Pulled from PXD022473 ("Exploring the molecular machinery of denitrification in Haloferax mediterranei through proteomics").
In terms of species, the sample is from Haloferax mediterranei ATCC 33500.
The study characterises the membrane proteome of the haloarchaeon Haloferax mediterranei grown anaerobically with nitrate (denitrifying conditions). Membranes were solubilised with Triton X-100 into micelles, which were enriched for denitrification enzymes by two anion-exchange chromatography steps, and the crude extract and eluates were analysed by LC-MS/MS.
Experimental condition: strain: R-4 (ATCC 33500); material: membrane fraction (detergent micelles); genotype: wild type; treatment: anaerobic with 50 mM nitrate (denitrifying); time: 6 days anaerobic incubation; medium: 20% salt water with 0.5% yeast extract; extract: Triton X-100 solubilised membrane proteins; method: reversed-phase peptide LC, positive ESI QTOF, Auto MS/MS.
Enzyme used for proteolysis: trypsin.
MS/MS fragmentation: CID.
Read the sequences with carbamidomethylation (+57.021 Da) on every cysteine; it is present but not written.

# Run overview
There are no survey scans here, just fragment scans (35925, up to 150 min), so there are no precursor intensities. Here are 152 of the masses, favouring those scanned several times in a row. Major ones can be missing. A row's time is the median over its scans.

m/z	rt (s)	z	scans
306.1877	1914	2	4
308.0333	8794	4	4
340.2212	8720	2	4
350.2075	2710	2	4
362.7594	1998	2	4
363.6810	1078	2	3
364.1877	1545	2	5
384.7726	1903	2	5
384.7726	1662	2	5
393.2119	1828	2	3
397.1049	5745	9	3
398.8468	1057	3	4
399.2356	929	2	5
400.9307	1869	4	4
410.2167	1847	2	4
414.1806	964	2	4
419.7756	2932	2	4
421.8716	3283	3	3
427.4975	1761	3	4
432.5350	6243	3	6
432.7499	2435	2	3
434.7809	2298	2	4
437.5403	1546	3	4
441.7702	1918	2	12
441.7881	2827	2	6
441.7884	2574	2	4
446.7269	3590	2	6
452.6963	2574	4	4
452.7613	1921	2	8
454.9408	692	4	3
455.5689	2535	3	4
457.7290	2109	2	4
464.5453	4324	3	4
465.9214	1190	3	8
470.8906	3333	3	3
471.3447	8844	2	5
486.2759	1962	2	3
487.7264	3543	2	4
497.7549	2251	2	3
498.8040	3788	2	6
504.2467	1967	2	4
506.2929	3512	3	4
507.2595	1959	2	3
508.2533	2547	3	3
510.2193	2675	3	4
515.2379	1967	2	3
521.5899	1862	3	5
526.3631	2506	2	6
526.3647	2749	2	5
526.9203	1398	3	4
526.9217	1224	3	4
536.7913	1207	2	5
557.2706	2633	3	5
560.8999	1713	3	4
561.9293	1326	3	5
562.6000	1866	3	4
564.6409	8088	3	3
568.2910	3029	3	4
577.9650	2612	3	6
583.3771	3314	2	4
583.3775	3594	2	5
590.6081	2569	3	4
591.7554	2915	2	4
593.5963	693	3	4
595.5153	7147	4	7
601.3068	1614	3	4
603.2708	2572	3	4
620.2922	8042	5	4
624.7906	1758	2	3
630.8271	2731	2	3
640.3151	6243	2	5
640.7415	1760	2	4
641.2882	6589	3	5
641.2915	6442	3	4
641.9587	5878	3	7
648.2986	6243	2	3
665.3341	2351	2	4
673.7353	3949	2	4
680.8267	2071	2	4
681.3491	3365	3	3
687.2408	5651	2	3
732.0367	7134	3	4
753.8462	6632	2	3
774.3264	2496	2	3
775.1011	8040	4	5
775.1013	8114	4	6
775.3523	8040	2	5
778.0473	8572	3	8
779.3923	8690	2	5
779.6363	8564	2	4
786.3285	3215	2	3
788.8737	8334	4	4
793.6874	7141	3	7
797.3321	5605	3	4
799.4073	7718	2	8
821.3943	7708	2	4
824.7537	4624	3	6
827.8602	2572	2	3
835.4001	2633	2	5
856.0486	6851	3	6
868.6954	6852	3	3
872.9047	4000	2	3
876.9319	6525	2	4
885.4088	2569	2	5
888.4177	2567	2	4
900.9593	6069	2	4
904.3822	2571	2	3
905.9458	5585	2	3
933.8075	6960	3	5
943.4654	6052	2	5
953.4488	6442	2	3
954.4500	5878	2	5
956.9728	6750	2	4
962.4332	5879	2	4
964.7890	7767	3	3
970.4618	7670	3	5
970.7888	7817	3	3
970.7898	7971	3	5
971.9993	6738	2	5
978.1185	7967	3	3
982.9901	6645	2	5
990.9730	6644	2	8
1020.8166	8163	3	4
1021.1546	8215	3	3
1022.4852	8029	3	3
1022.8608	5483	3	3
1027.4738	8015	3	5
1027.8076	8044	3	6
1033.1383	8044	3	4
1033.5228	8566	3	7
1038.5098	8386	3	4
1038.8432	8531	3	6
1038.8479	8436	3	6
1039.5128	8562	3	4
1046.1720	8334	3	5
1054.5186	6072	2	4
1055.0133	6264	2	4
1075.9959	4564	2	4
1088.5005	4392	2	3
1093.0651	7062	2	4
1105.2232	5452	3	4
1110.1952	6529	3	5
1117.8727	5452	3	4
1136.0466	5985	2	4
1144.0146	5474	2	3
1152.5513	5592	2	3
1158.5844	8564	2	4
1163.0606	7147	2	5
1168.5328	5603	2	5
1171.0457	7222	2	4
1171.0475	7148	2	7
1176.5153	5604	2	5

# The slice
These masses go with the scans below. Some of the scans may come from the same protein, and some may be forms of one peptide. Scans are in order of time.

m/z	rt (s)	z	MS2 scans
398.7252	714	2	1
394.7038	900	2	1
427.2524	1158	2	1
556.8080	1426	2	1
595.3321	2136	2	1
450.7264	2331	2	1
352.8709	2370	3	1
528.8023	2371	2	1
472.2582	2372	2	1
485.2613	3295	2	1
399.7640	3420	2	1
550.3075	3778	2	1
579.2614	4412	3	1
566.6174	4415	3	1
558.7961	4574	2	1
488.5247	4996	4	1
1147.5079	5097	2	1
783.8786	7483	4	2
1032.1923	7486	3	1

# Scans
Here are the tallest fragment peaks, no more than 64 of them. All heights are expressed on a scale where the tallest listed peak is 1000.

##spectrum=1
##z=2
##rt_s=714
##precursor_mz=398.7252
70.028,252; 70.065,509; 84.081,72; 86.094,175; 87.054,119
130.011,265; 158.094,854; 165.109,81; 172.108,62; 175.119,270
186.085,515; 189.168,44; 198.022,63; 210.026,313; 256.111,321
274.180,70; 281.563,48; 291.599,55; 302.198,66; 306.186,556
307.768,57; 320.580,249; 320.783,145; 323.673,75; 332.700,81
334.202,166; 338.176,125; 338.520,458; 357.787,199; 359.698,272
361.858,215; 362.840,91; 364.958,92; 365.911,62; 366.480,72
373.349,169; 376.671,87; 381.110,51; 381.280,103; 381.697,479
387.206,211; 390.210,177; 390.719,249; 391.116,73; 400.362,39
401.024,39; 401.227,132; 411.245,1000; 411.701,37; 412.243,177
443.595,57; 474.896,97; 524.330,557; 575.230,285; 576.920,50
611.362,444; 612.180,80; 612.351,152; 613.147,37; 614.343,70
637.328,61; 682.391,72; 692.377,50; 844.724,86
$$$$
ID: NASIHVR
Est. probability: 98%
From: Oxidoreductase (C439_04575, M0J4G9)
Fragment annotation: 86.094 [imm. L/I], 158.094 [a2], 175.119 [y1], 186.085 [b2], 306.186 [y5(2+)], 332.700 [y6-18(2+)], 390.210 [p-17(2+)], 411.245 [y3], 524.330 [y4], 611.362 [y5], 682.391 [y6]

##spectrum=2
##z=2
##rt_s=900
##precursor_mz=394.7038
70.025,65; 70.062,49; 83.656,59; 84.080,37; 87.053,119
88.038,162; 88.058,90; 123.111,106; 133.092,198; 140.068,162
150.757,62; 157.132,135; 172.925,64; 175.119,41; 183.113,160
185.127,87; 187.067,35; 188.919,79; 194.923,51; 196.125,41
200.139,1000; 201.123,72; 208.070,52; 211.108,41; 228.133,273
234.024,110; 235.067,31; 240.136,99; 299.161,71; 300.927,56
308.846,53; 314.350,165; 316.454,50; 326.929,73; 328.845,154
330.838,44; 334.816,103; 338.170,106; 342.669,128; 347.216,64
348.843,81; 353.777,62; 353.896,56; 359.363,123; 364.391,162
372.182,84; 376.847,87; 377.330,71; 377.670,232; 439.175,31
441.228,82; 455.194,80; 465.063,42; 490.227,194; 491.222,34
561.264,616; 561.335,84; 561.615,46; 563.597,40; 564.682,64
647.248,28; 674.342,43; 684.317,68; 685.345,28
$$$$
ID: NLADEAR
Est. probability: 90%
From: Oxidoreductase (C439_04575, M0J4G9)
Fragment annotation: 175.119 [y1], 200.139 [a2], 211.108 [b2-17], 228.133 [b2], 490.227 [y4], 561.264 [y5], 674.342 [y6]

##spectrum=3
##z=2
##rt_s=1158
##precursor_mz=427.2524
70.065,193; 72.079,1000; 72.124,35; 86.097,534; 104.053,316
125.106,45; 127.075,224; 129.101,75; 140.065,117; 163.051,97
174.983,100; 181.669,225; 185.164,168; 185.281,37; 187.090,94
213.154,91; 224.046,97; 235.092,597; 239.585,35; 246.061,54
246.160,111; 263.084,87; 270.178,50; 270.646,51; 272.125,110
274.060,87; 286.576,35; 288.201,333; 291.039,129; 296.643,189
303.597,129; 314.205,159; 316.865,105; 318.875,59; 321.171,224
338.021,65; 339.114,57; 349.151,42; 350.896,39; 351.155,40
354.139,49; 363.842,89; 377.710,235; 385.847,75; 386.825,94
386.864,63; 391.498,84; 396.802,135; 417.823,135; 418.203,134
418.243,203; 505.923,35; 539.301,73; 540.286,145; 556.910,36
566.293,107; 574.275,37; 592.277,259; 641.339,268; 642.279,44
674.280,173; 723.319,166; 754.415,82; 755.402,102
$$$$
ID: VLTHDLR
Est. probability: 80%
From: Oxidoreductase (C439_04575, M0J4G9), if the peptide is right
Fragment annotation: 72.079 [imm. V], 86.097 [imm. L/I], 185.164 [a2], 213.154 [b2], 270.646 [y4(2+)], 288.201 [y2], 314.205 [b3], 321.171 [y5(2+)], 354.139 [THD internal], 377.710 [y6(2+)], 418.243 [p-18(2+)], 540.286 [y4], 566.293 [b5], 641.339 [y5], 754.415 [y6]

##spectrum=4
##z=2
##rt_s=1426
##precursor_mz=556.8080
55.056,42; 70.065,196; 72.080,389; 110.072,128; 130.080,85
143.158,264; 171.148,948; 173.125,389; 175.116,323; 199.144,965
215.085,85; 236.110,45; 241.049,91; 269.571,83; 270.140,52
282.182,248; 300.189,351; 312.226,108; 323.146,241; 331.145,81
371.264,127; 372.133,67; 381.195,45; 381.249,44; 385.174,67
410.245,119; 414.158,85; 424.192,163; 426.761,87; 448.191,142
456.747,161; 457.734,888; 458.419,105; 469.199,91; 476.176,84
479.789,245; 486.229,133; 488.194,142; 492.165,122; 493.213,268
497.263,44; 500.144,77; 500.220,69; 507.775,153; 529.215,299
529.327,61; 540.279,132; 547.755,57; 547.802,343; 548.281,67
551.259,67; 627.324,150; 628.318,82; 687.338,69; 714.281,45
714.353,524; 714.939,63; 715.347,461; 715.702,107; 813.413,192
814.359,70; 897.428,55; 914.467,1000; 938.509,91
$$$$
ID: VVTVSSEVHR
Est. probability: 99%
From: Oxidoreductase (C439_04575, M0J4G9)
Fragment annotation: 72.080 [imm. V], 110.072 [imm. H], 171.148 [a2], 175.116 [y1], 199.144 [b2], 282.182 [b3-18], 300.189 [b3], 381.249 [b4-18], 457.734 [y8(2+)], 540.279 [y4], 547.802 [p-18(2+)], 548.281 [p-17(2+)], 627.324 [y5], 714.353 [y6], 813.413 [y7], 897.428 [y8-17], 914.467 [y8], 938.509 [b9]

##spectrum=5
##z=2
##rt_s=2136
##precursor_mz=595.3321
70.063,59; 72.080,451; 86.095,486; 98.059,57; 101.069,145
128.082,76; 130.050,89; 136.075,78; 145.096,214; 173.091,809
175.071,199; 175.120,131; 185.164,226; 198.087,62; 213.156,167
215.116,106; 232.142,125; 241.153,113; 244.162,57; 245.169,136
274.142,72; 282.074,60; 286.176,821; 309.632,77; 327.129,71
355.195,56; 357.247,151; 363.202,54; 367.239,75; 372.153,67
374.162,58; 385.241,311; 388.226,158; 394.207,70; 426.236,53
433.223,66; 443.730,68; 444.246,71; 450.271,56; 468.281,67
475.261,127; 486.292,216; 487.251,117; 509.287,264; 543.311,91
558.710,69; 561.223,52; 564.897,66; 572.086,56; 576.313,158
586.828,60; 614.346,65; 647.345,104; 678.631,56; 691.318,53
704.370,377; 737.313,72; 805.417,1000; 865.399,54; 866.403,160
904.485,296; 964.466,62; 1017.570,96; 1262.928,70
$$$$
ID: TALVTGATSGVGR
Est. probability: 99%
From: Oxidoreductase (C439_04575, M0J4G9)
Fragment annotation: 72.080 [imm. V], 86.095 [imm. L/I], 145.096 [a2], 173.091 [b2], 175.120 [y1], 215.116 [y2-17], 232.142 [y2], 286.176 [b3], 357.247 [a4], 367.239 [b4-18], 385.241 [b4], 388.226 [y4], 394.207 [y9-18(2+)], 468.281 [b5-18], 475.261 [y5], 486.292 [b5], 509.287 [y11(2+)], 543.311 [b6], 576.313 [y6], 586.828 [p-17(2+)], 614.346 [b7], 647.345 [y7], 704.370 [y8], 805.417 [y9], 904.485 [y10], 1017.570 [y11]

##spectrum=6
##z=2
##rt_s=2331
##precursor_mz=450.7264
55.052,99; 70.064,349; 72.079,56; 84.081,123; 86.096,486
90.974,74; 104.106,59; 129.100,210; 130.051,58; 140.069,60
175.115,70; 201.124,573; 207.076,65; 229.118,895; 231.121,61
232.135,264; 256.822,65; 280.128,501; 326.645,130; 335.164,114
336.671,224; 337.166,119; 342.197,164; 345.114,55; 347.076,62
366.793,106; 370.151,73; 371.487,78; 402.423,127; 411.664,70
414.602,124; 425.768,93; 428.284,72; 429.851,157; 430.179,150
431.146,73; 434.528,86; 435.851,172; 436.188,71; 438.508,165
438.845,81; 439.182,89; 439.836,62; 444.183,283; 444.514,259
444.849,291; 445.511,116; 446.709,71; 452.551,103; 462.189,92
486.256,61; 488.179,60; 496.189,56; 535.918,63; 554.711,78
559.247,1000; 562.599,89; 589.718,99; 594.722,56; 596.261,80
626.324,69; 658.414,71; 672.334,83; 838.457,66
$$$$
ID: DLLPDDGR
Est. probability: 70%
From: Oxidoreductase (C439_04575, M0J4G9), if the peptide is right
Fragment annotation: 70.064 [imm. P], 86.096 [imm. L/I], 201.124 [a2], 229.118 [b2], 280.128 [y5(2+)], 336.671 [y6(2+)], 342.197 [b3], 444.183 [y4-18], 462.189 [y4], 559.247 [y5], 672.334 [y6]

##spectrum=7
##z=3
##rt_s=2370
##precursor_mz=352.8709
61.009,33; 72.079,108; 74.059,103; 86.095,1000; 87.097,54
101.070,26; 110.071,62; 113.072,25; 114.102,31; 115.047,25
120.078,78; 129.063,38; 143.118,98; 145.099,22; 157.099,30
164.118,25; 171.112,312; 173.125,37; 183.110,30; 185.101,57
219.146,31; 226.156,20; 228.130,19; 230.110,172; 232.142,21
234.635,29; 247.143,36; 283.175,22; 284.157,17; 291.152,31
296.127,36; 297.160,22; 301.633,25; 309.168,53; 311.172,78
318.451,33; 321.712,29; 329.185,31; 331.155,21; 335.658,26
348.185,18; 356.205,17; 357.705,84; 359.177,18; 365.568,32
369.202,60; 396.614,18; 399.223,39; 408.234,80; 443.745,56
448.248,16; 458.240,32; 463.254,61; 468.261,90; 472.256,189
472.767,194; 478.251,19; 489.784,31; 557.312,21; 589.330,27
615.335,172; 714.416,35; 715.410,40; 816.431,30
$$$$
ID: LGATVFVHGR
Est. probability: 99%
From: Oxidoreductase (C439_04575, M0J4G9)
Fragment annotation: 72.079 [imm. V], 74.059 [imm. T], 86.095 [imm. L/I], 87.097 [imm. L/I M+1], 110.071 [imm. H], 120.078 [imm. F], 143.118 [a2], 171.112 [b2], 185.101 [y3(2+)], 232.142 [y2], 234.635 [y4(2+)], 247.143 [VF internal], 357.705 [y6(2+)], 369.202 [y3], 399.223 [y7-18(2+)], 408.234 [y7(2+)], 443.745 [y8(2+)], 463.254 [y9-18(2+)], 468.261 [y4], 472.256 [y9(2+)], 589.330 [b6], 615.335 [y5], 714.416 [y6]

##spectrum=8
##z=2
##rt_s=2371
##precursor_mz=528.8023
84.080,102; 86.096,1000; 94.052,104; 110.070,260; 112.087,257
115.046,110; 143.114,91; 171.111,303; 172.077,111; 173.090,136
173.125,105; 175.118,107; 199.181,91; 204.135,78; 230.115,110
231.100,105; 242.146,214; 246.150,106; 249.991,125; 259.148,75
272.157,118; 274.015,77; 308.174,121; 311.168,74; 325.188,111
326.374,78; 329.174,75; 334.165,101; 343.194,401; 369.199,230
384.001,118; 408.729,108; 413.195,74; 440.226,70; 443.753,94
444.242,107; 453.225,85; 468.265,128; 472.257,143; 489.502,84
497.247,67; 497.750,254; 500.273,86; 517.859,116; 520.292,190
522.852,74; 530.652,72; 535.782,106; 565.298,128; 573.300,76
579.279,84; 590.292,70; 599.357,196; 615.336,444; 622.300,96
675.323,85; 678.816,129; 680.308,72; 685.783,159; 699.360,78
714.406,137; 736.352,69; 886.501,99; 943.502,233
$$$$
The same neutral mass as scan 7, in a different charge state and at about the same time. Shared peaks include scan 7's b2, y3, y4, y5, y6, y8(2+) and y9(2+).
ID: LGATVFVHGR
Est. probability: 99%
From: Oxidoreductase (C439_04575, M0J4G9)
Fragment annotation: 86.096 [imm. L/I], 110.070 [imm. H], 112.087 [imm. R-17], 171.111 [b2], 173.090 [AT internal], 175.118 [y1], 230.115 [GAT internal], 242.146 [b3], 272.157 [ATV internal], 308.174 [y5(2+)], 325.188 [b4-18], 343.194 [b4], 369.199 [y3], 443.753 [y8(2+)], 468.265 [y4], 472.257 [y9(2+)], 520.292 [p-17(2+)], 615.336 [y5], 714.406 [y6], 886.501 [y8], 943.502 [y9]

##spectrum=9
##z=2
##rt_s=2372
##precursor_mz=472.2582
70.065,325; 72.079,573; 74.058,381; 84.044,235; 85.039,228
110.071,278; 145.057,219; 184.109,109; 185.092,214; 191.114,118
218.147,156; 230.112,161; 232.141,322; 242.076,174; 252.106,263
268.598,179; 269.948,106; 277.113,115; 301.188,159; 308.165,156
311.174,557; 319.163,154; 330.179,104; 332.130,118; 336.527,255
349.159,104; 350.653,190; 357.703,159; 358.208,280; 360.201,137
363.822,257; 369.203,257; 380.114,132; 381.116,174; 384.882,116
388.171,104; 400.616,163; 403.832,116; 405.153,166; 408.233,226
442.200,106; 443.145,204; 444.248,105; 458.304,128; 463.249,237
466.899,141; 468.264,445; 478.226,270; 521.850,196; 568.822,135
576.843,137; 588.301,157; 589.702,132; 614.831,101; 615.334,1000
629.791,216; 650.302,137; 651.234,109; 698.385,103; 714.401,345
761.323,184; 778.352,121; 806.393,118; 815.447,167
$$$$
Relative to scan 8, this peptide measures about 113.09 Da lighter. Recurring here: that scan's y4, y5 and y6. Shifted by that mass: scan 8's b4 to 230.112 (b3 here).
ID: GATVFVHGR
Est. probability: 99%
From: Oxidoreductase (C439_04575, M0J4G9)
Fragment annotation: 72.079 [imm. V], 110.071 [imm. H], 230.112 [b3], 232.141 [y2], 311.174 [b4-18], 357.703 [y6(2+)], 408.233 [y7(2+)], 463.249 [p-18(2+)], 468.264 [y4], 615.334 [y5], 714.401 [y6], 815.447 [y7]

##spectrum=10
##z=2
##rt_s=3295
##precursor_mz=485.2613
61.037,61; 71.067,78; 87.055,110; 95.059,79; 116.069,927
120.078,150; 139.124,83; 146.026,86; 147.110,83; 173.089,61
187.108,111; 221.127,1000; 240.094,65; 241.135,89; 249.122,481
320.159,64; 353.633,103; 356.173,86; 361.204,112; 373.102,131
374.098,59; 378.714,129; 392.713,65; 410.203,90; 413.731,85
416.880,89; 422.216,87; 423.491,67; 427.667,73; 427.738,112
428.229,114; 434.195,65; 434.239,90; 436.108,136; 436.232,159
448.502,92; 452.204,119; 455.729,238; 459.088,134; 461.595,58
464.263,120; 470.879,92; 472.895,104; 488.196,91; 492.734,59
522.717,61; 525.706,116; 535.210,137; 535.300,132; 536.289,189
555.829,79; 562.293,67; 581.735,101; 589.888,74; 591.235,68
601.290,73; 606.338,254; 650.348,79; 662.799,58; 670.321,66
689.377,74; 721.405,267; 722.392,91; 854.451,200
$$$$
ID: TFAVNHLAP
Est. probability: 95%
From: Oxidoreductase (C439_04575, M0J4G9)
Fragment annotation: 87.055 [imm. N], 116.069 [y1], 120.078 [imm. F], 187.108 [y2], 221.127 [a2], 249.122 [b2], 320.159 [b3], 361.204 [y7(2+)], 422.216 [AVNH internal], 427.738 [b8(2+)], 436.232 [NHLA internal], 464.263 [VNHL internal], 670.321 [b6], 721.405 [y7], 854.451 [b8]

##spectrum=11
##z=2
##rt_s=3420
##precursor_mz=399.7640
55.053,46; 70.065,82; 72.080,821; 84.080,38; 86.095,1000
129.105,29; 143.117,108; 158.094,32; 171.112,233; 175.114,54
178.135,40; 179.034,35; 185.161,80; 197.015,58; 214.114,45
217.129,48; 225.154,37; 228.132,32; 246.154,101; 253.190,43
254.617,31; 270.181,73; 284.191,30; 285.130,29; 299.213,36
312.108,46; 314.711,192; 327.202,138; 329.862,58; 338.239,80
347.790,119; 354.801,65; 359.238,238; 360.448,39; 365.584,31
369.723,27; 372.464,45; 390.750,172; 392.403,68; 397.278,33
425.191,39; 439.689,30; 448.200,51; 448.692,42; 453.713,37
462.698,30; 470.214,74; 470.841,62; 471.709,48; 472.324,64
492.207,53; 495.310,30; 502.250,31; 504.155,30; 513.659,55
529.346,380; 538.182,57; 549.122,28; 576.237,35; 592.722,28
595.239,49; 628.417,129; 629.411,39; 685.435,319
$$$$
ID: LGVGLLAR
Est. probability: 99%
From: Oxidoreductase (C439_04575, M0J4G9)
Fragment annotation: 72.080 [imm. V], 86.095 [imm. L/I], 143.117 [a2], 158.094 [y1-17], 171.112 [b2], 246.154 [y2], 270.181 [b3], 314.711 [y6(2+)], 327.202 [b4], 359.238 [y3], 472.324 [y4], 529.346 [y5], 628.417 [y6], 685.435 [y7]

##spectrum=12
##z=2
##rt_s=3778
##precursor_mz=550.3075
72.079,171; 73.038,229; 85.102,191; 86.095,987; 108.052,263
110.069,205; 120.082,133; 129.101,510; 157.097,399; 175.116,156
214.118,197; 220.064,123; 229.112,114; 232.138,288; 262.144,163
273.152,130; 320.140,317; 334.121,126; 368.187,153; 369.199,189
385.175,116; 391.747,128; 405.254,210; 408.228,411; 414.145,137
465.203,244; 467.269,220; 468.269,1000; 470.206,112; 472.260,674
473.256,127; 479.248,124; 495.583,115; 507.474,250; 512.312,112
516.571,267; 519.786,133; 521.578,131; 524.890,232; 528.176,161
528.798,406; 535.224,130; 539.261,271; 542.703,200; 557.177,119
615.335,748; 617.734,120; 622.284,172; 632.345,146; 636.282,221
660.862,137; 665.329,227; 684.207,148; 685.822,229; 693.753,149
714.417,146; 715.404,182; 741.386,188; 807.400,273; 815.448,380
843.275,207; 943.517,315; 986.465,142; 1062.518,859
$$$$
Relative to scan 7, this peptide measures about 43.01 Da heavier. The peaks in common include that scan's y2, y3, y4, y5, y6, y7(2+) and y9(2+). Moved by the same mass: scan 7's b2 to 214.118, b6 to 632.345.
ID: (carb)-LGATVFVHGR
Est. probability: 90%
From: Oxidoreductase (C439_04575, M0J4G9)
Fragment annotation: 72.079 [imm. V], 86.095 [imm. L/I], 110.069 [imm. H], 120.082 [imm. F], 129.101 [a1], 157.097 [b1], 175.116 [y1], 214.118 [b2], 232.138 [y2], 368.187 [b4-18], 369.199 [y3], 408.228 [y7(2+)], 467.269 [b5-18], 468.269 [y4], 472.260 [y9(2+)], 615.335 [y5], 632.345 [b6], 714.417 [y6], 815.448 [y7], 943.517 [y9]

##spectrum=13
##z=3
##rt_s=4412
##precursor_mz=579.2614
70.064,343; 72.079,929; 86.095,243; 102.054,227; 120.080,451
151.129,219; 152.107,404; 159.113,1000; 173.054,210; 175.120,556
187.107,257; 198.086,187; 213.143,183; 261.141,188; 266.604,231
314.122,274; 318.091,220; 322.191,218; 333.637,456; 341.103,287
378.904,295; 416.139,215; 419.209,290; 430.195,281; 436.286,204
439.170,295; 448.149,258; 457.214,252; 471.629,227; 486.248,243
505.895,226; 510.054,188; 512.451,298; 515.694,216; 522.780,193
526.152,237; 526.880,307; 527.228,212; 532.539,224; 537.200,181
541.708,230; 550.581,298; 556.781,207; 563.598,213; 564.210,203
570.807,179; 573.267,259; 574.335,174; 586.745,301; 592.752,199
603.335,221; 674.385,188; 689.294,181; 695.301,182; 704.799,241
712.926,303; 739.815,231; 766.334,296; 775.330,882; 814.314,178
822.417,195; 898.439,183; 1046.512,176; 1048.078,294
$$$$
ID: no peptide assigned

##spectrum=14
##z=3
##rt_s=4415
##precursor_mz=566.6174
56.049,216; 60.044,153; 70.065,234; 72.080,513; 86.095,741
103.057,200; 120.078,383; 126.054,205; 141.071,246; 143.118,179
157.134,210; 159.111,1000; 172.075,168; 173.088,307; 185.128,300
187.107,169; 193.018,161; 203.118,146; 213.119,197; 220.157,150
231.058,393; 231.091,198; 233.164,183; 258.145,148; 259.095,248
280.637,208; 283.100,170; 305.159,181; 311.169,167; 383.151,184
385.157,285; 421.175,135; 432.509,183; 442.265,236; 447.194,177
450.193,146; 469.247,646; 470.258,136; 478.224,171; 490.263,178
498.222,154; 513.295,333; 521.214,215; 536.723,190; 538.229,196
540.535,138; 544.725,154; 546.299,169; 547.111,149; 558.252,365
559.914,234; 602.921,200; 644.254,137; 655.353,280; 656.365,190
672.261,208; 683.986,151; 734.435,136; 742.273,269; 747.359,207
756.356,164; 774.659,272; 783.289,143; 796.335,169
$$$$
ID: SVAAAIDDGGGESVFFR
Est. probability: 75%
From: Oxidoreductase (C439_04575, M0J4G9), if the peptide is right
Fragment annotation: 60.044 [a1], 72.080 [imm. V], 86.095 [imm. L/I], 120.078 [imm. F], 159.111 [a2], 187.107 [b2], 258.145 [b3], 305.159 [y2-17], 311.169 [b4-18], 469.247 [y3], 478.224 [y9(2+)], 513.295 [b6], 655.353 [y5], 747.359 [y15-18(2+)], 756.356 [y15(2+)]

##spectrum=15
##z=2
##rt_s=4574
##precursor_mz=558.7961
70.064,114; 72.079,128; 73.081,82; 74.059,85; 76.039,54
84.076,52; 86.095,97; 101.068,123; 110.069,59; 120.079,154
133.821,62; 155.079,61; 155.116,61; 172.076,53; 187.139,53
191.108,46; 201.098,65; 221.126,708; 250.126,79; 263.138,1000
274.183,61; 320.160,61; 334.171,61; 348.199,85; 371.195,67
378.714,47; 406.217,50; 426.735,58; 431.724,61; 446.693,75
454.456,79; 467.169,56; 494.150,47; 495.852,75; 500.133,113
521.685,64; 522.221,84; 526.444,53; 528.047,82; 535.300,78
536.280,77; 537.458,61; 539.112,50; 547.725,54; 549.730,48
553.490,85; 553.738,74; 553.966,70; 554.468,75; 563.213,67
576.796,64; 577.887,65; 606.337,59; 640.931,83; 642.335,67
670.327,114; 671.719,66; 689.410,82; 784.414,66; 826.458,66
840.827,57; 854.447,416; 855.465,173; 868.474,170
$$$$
Relative to scan 10, the neutral mass is about 147.07 Da heavier. Shared peaks include that scan's b3, b6 and b8. Moved by the same mass: that scan's y1 to 263.138 (y2 here), y2 to 334.171 (y3 here), y7 to 868.474 (y8 here).
ID: TFAVNHLAPF
Est. probability: 95%
From: Oxidoreductase (C439_04575, M0J4G9)
Fragment annotation: 70.064 [imm. P], 72.079 [imm. V], 74.059 [imm. T], 86.095 [imm. L/I], 110.069 [imm. H], 120.079 [imm. F], 221.126 [a2], 263.138 [y2], 320.160 [b3], 334.171 [y3], 642.335 [a6], 670.327 [b6], 826.458 [a8], 854.447 [b8], 868.474 [y8]

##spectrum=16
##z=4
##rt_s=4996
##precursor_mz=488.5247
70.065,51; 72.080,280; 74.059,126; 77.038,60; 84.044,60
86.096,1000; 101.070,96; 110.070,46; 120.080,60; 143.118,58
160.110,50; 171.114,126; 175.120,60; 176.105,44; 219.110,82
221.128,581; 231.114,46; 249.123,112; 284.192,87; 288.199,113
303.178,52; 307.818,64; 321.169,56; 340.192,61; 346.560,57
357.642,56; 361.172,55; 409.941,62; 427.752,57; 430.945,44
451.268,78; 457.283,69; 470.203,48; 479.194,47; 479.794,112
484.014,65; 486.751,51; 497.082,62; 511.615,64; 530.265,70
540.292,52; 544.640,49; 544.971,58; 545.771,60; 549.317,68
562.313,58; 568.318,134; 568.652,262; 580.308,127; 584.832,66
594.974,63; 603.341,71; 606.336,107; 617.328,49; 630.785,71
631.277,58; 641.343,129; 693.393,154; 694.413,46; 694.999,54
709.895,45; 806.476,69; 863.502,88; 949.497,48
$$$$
ID: TFAVNHLAPFVLTHDLR
Est. probability: 90%
From: Oxidoreductase (C439_04575, M0J4G9)
Fragment annotation: 70.065 [imm. P], 72.080 [imm. V], 74.059 [a1], 86.096 [imm. L/I], 110.070 [imm. H], 120.080 [imm. F], 143.118 [AV-28 internal], 171.114 [AV internal], 175.120 [y1], 221.128 [a2], 231.114 [b2-18], 249.123 [b2], 288.199 [y2], 321.169 [y5(2+)], 451.268 [VLTH internal], 457.283 [PFVL internal], 484.014 [p-18(4+)], 511.615 [y13(3+)], 540.292 [y4], 544.640 [y14(3+)], 544.971 [y14(3+) M+1], 549.317 [y9(2+)], 568.318 [y15(3+)], 568.652 [y15(3+) M+1], 584.832 [y10(2+)], 641.343 [y5], 709.895 [y12(2+)]

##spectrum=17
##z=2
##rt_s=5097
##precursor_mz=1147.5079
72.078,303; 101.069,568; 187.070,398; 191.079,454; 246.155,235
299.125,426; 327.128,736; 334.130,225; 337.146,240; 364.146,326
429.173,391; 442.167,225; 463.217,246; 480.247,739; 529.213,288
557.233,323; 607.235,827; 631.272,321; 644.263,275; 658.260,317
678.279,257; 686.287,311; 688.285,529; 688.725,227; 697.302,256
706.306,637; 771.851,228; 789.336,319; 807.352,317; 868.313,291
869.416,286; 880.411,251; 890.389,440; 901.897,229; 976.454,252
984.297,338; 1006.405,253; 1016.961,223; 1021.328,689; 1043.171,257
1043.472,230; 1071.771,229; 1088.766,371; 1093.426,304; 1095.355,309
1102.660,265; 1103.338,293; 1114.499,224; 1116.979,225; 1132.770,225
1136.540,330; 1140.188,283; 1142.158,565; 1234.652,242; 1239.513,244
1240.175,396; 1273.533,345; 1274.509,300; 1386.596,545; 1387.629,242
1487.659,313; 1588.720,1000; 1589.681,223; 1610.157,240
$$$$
ID: ADGTFDVTTLDDYDGLDAYAR
Est. probability: 99%
From: Oxidoreductase (C439_04575, M0J4G9)
Fragment annotation: 72.078 [imm. V], 187.070 [b2], 246.155 [y2], 327.128 [b4-18], 364.146 [TFD internal], 463.217 [TFDV internal], 480.247 [y4], 607.235 [b6], 688.285 [b7-18], 706.306 [b7], 789.336 [b8-18], 807.352 [b8], 880.411 [y8], 890.389 [b9-18], 901.897 [y16(2+)], 1016.961 [y18-18(2+)], 1043.472 [y9], 1273.533 [y11], 1386.596 [y12], 1487.659 [y13], 1588.720 [y14]

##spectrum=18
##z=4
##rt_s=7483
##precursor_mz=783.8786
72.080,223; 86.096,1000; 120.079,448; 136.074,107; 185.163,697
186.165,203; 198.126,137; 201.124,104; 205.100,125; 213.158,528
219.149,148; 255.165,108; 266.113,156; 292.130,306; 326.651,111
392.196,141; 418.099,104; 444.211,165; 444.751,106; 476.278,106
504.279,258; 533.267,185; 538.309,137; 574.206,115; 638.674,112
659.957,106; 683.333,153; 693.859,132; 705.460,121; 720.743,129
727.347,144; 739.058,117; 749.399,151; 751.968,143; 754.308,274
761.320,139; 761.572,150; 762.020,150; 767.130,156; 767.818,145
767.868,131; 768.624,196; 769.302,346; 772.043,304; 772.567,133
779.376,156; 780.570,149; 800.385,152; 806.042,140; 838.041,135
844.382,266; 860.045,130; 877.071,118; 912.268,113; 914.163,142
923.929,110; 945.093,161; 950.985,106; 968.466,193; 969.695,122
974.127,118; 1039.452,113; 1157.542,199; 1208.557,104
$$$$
ID: no confident match

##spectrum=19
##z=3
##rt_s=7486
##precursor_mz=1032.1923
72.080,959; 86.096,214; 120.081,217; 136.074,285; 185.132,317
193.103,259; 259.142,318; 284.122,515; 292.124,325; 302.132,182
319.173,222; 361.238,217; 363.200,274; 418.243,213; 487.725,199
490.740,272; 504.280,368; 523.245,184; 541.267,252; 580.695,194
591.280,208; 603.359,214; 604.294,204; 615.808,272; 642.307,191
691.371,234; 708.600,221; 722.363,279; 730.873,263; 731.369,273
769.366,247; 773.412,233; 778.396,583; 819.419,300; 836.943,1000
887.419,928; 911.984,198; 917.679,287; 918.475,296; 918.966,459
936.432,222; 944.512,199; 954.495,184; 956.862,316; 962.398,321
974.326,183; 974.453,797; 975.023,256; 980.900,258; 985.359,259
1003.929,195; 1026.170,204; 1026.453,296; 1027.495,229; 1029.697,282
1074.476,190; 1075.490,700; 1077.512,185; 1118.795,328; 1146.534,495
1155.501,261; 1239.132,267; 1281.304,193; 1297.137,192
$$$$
ID: LVSGFVDTPATAAETLVYLATSPDAADVSGR
Est. probability: 90%
From: Oxidoreductase (C439_04575, M0J4G9)
Fragment annotation: 72.080 [imm. V], 86.096 [imm. L/I], 120.081 [imm. F], 136.074 [imm. Y], 284.122 [PDA internal], 302.132 [AET internal], 319.173 [y3], 418.243 [y4], 487.725 [y10(2+)], 504.280 [b5], 603.359 [b6], 604.294 [y6], 819.419 [b8], 887.419 [y9], 974.453 [y10], 1026.170 [p-18(3+)], 1075.490 [y11], 1146.534 [y12]

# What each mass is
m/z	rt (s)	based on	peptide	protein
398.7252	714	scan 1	NASIHVR	Oxidoreductase (M0J4G9)
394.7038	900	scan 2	NLADEAR	Oxidoreductase (M0J4G9)
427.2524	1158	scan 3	VLTHDLR (uncertain)	Oxidoreductase (M0J4G9), if the peptide is right
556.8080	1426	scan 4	VVTVSSEVHR	Oxidoreductase (M0J4G9)
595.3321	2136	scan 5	TALVTGATSGVGR	Oxidoreductase (M0J4G9)
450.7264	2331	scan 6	DLLPDDGR (uncertain)	Oxidoreductase (M0J4G9), if the peptide is right
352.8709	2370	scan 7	LGATVFVHGR	Oxidoreductase (M0J4G9)
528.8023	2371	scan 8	LGATVFVHGR	Oxidoreductase (M0J4G9)
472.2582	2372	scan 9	GATVFVHGR	Oxidoreductase (M0J4G9)
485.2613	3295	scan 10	TFAVNHLAP	Oxidoreductase (M0J4G9)
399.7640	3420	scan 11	LGVGLLAR	Oxidoreductase (M0J4G9)
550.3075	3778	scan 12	(carb)-LGATVFVHGR	Oxidoreductase (M0J4G9)
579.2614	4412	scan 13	not assigned	-
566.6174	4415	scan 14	SVAAAIDDGGGESVFFR (uncertain)	Oxidoreductase (M0J4G9), if the peptide is right
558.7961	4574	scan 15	TFAVNHLAPF	Oxidoreductase (M0J4G9)
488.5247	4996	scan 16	TFAVNHLAPFVLTHDLR	Oxidoreductase (M0J4G9)
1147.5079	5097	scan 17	ADGTFDVTTLDDYDGLDAYAR	Oxidoreductase (M0J4G9)
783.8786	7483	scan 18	not assigned	-
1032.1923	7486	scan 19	LVSGFVDTPATAAETLVYLATSPDAADVSGR	Oxidoreductase (M0J4G9)

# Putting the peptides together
- Scans 1, 2, 4, 5, 7, 8, 9, 10, 11, 12, 15, 16, 17 and 19: 12 peptides of Oxidoreductase (C439_04575, M0J4G9). These scans cover residues 48-60, 69-78, 112-118, 148-164, 173-182, 184-204, 241-255 and 260-290 of its 327 residues. Scans 3, 6 and 14 may belong here too.